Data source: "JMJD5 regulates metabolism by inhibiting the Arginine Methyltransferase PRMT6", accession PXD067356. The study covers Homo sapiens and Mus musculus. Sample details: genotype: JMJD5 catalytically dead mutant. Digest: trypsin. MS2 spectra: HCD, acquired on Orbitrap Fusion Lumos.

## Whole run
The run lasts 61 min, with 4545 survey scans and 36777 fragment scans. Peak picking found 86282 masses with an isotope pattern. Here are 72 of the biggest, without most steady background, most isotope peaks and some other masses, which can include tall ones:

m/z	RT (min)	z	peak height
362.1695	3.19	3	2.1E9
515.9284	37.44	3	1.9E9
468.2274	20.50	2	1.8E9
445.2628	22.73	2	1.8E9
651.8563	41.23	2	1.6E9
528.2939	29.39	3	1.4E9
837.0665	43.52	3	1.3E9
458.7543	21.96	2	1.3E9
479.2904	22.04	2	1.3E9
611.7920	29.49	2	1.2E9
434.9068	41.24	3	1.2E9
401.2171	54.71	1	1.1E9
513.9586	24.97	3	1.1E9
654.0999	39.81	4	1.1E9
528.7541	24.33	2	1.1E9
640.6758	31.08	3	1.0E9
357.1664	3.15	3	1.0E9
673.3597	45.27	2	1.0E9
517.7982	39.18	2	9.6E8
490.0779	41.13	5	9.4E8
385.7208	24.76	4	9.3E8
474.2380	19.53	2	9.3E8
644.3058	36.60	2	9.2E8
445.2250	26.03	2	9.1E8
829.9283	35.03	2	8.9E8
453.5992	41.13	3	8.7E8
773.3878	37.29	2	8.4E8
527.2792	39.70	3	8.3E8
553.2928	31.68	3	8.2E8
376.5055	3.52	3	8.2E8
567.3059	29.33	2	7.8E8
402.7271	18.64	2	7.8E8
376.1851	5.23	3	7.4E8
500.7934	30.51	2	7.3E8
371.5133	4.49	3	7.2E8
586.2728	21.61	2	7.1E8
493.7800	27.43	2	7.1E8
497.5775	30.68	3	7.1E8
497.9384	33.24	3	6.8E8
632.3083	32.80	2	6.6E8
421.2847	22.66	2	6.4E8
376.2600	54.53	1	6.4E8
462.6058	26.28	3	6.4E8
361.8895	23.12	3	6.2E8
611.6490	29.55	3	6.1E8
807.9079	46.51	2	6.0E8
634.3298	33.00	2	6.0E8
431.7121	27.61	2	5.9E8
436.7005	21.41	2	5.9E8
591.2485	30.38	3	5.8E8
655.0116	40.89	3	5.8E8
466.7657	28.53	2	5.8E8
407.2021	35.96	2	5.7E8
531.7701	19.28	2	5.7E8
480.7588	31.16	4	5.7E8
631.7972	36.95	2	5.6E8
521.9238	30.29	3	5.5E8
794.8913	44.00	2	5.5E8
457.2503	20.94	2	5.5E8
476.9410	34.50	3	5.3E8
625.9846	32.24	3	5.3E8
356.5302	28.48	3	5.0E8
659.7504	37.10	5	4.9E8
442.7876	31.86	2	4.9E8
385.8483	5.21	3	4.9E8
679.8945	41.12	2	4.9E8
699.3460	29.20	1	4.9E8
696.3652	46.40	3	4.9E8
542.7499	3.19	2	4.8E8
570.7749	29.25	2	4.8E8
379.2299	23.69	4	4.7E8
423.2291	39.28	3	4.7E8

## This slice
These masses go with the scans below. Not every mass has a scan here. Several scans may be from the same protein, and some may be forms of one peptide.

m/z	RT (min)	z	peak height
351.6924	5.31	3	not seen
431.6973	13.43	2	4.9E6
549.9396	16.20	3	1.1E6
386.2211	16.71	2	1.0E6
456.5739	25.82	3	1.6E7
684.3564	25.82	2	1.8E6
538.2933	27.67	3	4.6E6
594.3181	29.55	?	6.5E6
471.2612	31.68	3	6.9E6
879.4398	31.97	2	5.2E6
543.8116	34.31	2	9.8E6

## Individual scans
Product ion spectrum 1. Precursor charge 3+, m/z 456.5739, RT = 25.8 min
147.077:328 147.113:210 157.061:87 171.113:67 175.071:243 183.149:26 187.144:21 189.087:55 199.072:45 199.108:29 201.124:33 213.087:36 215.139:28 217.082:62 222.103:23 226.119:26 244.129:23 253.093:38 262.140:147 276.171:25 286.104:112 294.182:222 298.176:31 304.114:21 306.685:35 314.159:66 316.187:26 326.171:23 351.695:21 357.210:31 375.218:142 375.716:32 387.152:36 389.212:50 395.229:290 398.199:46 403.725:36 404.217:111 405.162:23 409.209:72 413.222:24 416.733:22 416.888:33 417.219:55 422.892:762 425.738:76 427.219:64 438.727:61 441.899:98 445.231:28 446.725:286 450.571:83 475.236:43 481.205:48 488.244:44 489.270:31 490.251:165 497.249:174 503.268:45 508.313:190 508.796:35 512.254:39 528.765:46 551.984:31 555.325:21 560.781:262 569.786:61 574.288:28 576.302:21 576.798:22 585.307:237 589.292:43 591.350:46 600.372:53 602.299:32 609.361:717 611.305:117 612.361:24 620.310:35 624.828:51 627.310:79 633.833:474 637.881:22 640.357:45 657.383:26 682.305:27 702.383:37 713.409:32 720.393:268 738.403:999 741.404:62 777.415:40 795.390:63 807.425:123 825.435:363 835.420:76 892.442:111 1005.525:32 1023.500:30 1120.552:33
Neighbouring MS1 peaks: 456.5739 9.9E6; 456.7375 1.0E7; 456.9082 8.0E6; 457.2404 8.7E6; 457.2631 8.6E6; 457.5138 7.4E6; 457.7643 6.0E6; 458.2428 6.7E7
Best hit: TPIRSWHDIDK
Assignment confidence: 99%
Fragment annotation: 147.11 y_1; 262.14 y_2; 490.25 y_4; 627.31 y_5; 314.16 y_5++; 528.77 y_8++; 585.31 y_9++; 633.83 y_10++; 422.89 y_10+++; 199.11 b_2; 555.33 b_5; 741.40 b_6; 497.25 b_8++; 611.31 b_10++; 244.13 y_2-H2O; 357.21 y_3-H2O; 576.30 y_9-H2O++; 576.80 y_9-NH3++; 624.83 y_10-H2O++; 294.18 b_3-H2O; 488.24 b_8-H2O++; 602.30 b_10-H2O++; 171.11 a_2; 713.41 a_6; 450.57 prec-H2O+++; 481.21 HDID internal; 640.36 PIRSW internal; 777.42 PIRSWH internal
Probable second peptide in the scan: SSETLTFK (2+, m/z 456.74): 175.07 b_2; 304.11 b_3; 395.23 y_3; 405.16 b_4; 508.31 y_4; 609.36 y_5; 738.40 y_6; 825.44 y_7

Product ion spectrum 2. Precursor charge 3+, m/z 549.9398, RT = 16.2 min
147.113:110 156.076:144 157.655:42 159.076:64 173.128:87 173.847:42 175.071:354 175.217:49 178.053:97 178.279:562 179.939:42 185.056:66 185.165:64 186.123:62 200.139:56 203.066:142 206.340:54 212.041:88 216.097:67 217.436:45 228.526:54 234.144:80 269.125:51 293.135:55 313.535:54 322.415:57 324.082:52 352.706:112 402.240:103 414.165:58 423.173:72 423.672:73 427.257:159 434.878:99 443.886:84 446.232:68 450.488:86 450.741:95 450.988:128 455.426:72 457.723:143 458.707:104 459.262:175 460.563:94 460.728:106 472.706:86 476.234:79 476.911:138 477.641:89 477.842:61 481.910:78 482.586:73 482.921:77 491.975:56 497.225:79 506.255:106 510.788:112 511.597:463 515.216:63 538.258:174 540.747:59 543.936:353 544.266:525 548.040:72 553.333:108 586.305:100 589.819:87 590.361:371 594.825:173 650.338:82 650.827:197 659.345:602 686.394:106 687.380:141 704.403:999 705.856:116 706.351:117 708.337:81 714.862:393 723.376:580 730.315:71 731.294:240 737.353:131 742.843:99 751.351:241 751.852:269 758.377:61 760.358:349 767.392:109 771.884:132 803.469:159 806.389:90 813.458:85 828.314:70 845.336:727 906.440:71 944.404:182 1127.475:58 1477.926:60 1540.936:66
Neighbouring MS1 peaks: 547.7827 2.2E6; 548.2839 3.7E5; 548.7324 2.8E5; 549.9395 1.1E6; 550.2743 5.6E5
Best hit: DSQERDNVNSRLSK
Assignment confidence: 99%
Fragment annotation: 147.11 y_1; 234.14 y_2; 590.36 y_5; 704.40 y_6; 352.71 y_6++; 803.47 y_7; 402.24 y_7++; 459.26 y_8++; 594.83 y_10++; 659.35 y_11++; 723.38 y_12++; 482.59 y_12+++; 511.60 y_13+++; 203.07 b_2; 731.29 b_6; 845.34 b_7; 423.17 b_7++; 944.40 b_8; 472.71 b_8++; 751.35 b_13++; 686.39 y_6-H2O; 687.38 y_6-NH3; 650.34 y_11-H2O++; 650.83 y_11-NH3++; 714.86 y_12-NH3++; 758.38 y_13-NH3++; 185.06 b_2-H2O; 828.31 b_7-NH3; 414.17 b_7-H2O++; 1127.48 b_10-H2O; 742.84 b_13-NH3++; 175.07 a_2; 543.94 prec-H2O+++; 544.27 prec-NH3+++; 216.10 SQ internal; 515.22 ERDN internal; 423.67 b_7++ M+1; 482.92 y_12+++ M+1; 751.85 b_13++ M+1

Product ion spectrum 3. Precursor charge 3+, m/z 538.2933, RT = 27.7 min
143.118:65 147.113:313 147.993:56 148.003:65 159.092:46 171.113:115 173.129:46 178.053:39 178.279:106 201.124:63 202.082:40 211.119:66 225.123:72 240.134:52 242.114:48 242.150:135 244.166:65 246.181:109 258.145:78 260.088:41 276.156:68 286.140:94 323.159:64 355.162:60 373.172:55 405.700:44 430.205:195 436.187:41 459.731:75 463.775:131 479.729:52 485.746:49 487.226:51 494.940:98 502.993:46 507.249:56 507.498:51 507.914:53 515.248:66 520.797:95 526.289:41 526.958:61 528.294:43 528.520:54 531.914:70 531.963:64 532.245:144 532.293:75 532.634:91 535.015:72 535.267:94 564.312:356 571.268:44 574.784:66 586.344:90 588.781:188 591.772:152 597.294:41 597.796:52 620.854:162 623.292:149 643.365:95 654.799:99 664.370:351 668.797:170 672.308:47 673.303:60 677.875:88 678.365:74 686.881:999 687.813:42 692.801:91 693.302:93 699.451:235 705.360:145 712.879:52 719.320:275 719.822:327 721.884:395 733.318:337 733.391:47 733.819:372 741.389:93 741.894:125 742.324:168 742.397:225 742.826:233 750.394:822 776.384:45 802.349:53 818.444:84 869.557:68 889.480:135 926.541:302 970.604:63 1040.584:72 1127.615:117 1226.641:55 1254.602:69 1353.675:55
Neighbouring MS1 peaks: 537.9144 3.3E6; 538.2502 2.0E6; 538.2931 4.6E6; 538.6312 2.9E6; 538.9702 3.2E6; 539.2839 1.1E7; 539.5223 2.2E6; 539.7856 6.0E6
Best hit: LGDSLSNPNERAIVK
Assignment confidence: 99%
Fragment annotation: 147.11 y_1; 246.18 y_2; 926.54 y_8; 463.78 y_8++; 1040.58 y_9; 520.80 y_9++; 1127.62 y_10; 564.31 y_10++; 620.85 y_11++; 664.37 y_12++; 721.88 y_13++; 750.39 y_14++; 171.11 b_2; 286.14 b_3; 373.17 b_4; 1254.60 b_12; 712.88 y_13-H2O++; 741.39 y_14-H2O++; 355.16 b_4-H2O; 143.12 a_2; 258.15 a_3; 532.29 prec-H2O+++; 260.09 GDS internal; 741.89 y_14-H2O++ M+1; 742.40 y_14-H2O++ M+2

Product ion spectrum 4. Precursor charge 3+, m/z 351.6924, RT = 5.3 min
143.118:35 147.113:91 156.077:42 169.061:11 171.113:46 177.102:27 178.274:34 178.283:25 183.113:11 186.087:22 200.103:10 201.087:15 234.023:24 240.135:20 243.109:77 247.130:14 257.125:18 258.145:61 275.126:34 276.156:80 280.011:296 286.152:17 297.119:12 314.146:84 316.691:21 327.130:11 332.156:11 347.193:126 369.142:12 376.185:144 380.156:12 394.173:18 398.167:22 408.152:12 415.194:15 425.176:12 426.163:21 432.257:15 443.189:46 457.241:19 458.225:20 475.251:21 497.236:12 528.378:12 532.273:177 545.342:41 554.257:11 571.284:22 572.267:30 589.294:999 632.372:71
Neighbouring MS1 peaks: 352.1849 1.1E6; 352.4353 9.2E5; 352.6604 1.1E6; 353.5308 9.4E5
Best hit: no reliable match

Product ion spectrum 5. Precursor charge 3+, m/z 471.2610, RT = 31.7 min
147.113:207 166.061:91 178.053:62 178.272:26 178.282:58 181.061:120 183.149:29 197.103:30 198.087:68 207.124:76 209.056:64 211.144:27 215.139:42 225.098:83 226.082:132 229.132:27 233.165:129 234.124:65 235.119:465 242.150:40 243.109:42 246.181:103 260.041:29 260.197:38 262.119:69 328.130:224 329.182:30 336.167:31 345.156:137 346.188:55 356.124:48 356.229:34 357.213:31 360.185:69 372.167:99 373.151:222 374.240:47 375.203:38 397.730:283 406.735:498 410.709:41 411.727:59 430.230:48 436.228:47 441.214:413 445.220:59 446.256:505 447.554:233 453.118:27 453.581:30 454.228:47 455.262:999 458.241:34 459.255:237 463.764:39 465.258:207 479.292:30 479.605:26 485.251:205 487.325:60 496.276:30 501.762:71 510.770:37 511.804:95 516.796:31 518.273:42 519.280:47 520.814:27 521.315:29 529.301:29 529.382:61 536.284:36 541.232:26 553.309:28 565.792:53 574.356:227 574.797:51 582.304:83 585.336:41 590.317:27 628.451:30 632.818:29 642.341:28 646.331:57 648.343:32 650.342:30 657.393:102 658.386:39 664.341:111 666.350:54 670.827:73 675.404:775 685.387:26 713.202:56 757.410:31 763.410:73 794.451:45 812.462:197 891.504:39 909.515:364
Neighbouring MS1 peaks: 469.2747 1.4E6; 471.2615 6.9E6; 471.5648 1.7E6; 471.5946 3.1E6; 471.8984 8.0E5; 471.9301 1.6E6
Best hit: QNFIPHTSLQVK
Assignment confidence: 99%
Fragment annotation: 147.11 y_1; 246.18 y_2; 374.24 y_3; 487.33 y_4; 574.36 y_5; 675.40 y_6; 812.46 y_7; 406.74 y_7++; 909.52 y_8; 455.26 y_8++; 511.80 y_9++; 585.34 y_10++; 243.11 b_2; 356.23 y_3-H2O; 357.21 y_3-NH3; 657.39 y_6-H2O; 794.45 y_7-H2O; 397.73 y_7-H2O++; 891.50 y_8-H2O; 446.26 y_8-H2O++; 225.10 b_2-H2O; 226.08 b_2-NH3; 372.17 b_3-H2O; 373.15 b_3-NH3; 485.25 b_4-H2O; 582.30 b_5-H2O; 360.19 b_6-H2O++; 410.71 b_7-H2O++; 454.23 b_8-H2O++; 510.77 b_9-H2O++; 574.80 b_10-H2O++; 465.26 prec-H2O+++; 183.15 IP-CO internal; 207.12 PH-CO internal; 211.14 IP internal; 234.12 NF-CO internal; 235.12 PH internal; 242.15 LQ internal; 262.12 NF internal; 329.18 SLQ internal; 336.17 PHT internal; 375.20 NFI internal; 430.23 TSLQ internal; 536.28 PHTSL internal; 664.34 PHTSLQ internal

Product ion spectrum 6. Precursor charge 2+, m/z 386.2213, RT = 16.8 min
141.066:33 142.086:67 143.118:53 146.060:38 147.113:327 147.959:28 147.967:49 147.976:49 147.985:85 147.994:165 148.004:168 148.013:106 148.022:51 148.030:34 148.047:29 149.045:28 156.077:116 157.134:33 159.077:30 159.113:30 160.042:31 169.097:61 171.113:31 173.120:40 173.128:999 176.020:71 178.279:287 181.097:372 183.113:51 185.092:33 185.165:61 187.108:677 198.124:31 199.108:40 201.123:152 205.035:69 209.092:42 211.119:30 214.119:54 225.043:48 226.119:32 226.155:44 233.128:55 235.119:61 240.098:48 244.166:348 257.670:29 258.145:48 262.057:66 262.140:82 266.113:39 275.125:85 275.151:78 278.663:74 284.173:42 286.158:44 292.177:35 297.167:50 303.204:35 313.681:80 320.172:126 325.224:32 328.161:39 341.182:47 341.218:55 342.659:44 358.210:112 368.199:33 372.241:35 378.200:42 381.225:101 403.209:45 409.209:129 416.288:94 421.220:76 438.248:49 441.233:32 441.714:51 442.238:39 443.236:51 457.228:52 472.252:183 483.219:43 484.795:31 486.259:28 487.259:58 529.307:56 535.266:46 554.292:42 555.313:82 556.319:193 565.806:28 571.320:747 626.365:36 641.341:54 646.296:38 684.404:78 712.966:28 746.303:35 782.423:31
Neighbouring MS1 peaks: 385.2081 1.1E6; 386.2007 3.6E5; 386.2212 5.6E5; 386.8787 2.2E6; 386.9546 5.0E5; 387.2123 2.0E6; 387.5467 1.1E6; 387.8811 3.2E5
Best hit: SLVNNPK
Assignment confidence: 99%
Fragment annotation: 147.11 y_1; 244.17 y_2; 358.21 y_3; 472.25 y_4; 571.32 y_5; 684.40 y_6; 201.12 b_2; 226.16 y_2-H2O; 341.18 y_3-NH3; 554.29 y_5-NH3; 183.11 b_2-H2O; 173.13 a_2; 328.16 VNN internal

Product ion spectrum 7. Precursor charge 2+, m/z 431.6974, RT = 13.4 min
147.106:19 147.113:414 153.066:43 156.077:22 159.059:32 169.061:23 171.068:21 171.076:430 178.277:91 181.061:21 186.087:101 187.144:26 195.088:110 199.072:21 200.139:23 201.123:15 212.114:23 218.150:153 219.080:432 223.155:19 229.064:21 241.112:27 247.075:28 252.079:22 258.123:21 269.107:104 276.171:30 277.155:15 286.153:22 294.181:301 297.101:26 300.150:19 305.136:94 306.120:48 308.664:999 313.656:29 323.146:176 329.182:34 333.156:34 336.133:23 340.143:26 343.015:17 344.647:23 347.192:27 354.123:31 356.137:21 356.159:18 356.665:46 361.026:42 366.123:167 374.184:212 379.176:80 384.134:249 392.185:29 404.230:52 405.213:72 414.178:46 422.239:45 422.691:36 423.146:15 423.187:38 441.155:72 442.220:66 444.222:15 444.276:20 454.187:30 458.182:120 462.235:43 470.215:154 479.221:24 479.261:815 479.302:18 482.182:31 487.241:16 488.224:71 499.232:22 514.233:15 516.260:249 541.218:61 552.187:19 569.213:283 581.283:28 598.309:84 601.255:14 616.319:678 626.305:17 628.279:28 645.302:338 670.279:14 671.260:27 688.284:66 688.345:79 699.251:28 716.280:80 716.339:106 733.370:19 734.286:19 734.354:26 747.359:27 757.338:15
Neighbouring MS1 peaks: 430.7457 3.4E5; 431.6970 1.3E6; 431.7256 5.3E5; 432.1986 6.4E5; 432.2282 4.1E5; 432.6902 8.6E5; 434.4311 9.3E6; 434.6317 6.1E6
Best hit: DMHGQFK
Assignment confidence: 99%
Fragment annotation: 147.11 y_1; 294.18 y_2; 422.24 y_3; 479.26 y_4; 616.32 y_5; 308.66 y_5++; 747.36 y_6; 374.18 y_6++; 247.08 b_2; 384.13 b_3; 441.16 b_4; 569.21 b_5; 716.28 b_6; 276.17 y_2-H2O; 277.16 y_2-NH3; 404.23 y_3-H2O; 405.21 y_3-NH3; 462.24 y_4-NH3; 300.15 y_5-NH3++; 229.06 b_2-H2O; 366.12 b_3-H2O; 423.15 b_4-H2O; 552.19 b_5-NH3; 699.25 b_6-NH3; 219.08 a_2; 356.14 a_3; 541.22 a_5; 688.28 a_6; 422.69 prec-H2O++; 423.19 prec-NH3++; 186.09 GQ internal; 195.09 HG internal; 241.11 MH-CO internal; 269.11 MH internal; 323.15 HGQ internal; 333.16 GQF internal; 454.19 MHGQ internal; 470.22 HGQF internal

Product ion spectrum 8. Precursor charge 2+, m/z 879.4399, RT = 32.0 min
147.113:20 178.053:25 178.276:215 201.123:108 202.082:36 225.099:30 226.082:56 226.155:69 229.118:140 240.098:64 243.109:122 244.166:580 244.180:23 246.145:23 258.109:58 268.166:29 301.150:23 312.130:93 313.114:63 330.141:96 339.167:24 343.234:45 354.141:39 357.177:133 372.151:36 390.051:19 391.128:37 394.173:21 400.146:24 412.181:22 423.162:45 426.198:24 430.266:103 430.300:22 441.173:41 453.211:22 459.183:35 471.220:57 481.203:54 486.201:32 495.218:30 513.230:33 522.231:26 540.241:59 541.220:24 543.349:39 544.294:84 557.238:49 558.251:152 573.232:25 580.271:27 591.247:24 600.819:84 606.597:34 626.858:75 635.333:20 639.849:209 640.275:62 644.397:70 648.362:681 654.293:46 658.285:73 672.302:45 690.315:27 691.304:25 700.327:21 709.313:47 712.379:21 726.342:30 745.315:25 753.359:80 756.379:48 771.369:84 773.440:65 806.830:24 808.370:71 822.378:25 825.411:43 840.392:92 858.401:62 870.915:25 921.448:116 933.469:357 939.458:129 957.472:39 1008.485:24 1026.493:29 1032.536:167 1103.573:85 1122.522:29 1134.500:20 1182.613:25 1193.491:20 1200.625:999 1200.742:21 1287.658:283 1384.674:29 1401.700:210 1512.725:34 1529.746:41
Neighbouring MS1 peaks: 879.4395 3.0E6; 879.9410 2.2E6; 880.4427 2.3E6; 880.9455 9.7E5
Best hit: VEQNSPAVC(cam)ETISVPK
Assignment confidence: 99%
Fragment annotation: 147.11 y_1; 244.17 y_2; 343.23 y_3; 430.27 y_4; 543.35 y_5; 644.40 y_6; 773.44 y_7; 933.47 y_8; 1032.54 y_9; 1103.57 y_10; 1200.63 y_11; 600.82 y_11++; 1287.66 y_12; 1401.70 y_13; 229.12 b_2; 357.18 b_3; 471.22 b_4; 558.25 b_5; 726.34 b_7; 825.41 b_8; 226.16 y_2-H2O; 1182.61 y_11-H2O; 635.33 y_12-H2O++; 1384.67 y_13-NH3; 1512.73 y_14-NH3; 756.38 y_14-H2O++; 339.17 b_3-H2O; 453.21 b_4-H2O; 540.24 b_5-H2O; 541.22 b_5-NH3; 709.31 b_7-NH3; 201.12 a_2; 202.08 NS internal; 240.10 EQ-H2O internal; 243.11 QN internal; 258.11 EQ internal; 268.17 PAV internal; 312.13 QNS-H2O internal; 330.14 QNS internal; 354.14 EQN-H2O internal; 372.15 EQN internal; 391.13 C(cam)ET internal; 459.18 EQNS internal; 557.24 PAVC(cam)E internal; 658.29 PAVC(cam)ET internal

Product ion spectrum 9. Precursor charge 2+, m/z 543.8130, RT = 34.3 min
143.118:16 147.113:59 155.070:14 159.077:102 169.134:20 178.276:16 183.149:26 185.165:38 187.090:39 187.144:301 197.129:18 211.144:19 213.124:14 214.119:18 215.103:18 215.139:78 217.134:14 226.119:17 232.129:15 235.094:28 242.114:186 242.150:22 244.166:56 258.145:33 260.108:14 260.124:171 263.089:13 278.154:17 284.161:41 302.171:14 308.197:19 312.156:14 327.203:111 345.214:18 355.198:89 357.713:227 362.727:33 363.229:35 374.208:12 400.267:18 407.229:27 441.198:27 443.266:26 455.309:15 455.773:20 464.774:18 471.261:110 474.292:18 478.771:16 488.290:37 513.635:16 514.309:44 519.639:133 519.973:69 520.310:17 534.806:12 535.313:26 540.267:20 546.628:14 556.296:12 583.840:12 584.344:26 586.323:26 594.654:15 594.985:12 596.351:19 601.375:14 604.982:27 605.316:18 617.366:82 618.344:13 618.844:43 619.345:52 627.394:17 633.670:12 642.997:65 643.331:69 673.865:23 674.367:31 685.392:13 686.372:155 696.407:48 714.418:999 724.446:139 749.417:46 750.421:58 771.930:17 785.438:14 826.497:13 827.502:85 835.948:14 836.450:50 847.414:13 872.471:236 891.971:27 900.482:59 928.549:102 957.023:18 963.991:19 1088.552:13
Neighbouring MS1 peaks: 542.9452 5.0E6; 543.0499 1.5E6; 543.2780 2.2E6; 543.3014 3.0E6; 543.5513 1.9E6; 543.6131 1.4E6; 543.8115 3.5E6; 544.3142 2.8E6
Best hit: SATLPPLYPK
Assignment confidence: 99%
Fragment annotation: 147.11 y_1; 244.17 y_2; 407.23 y_3; 520.31 y_4; 617.37 y_5; 714.42 y_6; 357.71 y_6++; 827.50 y_7; 928.55 y_8; 464.77 y_8++; 159.08 b_2; 260.12 b_3; 455.77 y_8-H2O++; 242.11 b_3-H2O; 355.20 b_4-H2O; 232.13 a_3; 534.81 prec-H2O++; 183.15 LP-CO internal; 187.14 TL-CO internal; 197.13 TL-H2O internal; 211.14 LP internal; 215.14 TL internal; 308.20 LPP internal; 374.21 PLY internal; 471.26 PPLY internal
Probable second peptide in the scan: SAVLQEARVFNETPINPRK (4+, m/z 543.05): 258.15 b_3; 400.27 y_3; 514.31 y_4; 627.39 y_5; 724.45 y_6

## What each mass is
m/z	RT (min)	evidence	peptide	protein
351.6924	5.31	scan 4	no label	-
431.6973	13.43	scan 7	DMHGQFK	SEC23A
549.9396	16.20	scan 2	DSQERDNVNSRLSK	RESF1
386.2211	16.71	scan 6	SLVNNPK	RESF1
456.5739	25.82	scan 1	TPIRSWHDIDK	SEC23A
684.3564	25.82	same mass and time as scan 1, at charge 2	TPIRSWHDIDK	SEC23A
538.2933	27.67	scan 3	LGDSLSNPNERAIVK	RESF1
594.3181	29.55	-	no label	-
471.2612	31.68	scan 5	QNFIPHTSLQVK	RESF1
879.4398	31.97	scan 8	VEQNSPAVC(cam)ETISVPK	RESF1
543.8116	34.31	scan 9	SATLPPLYPK	RESF1

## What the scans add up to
- Scans 1 and 7: 2 peptides of Protein transport protein Sec23A (SEC23A, Q15436). These scans cover residues 308-318 and 393-399 of its 765 residues.
- Scans 2, 3, 5, 6, 8 and 9: 6 peptides of Retroelement silencing factor 1 (RESF1, Q9HCM1). These scans cover residues 9-18, 234-245, 551-566, 1233-1239, 1407-1421 and 1691-1704 of its 1747 residues.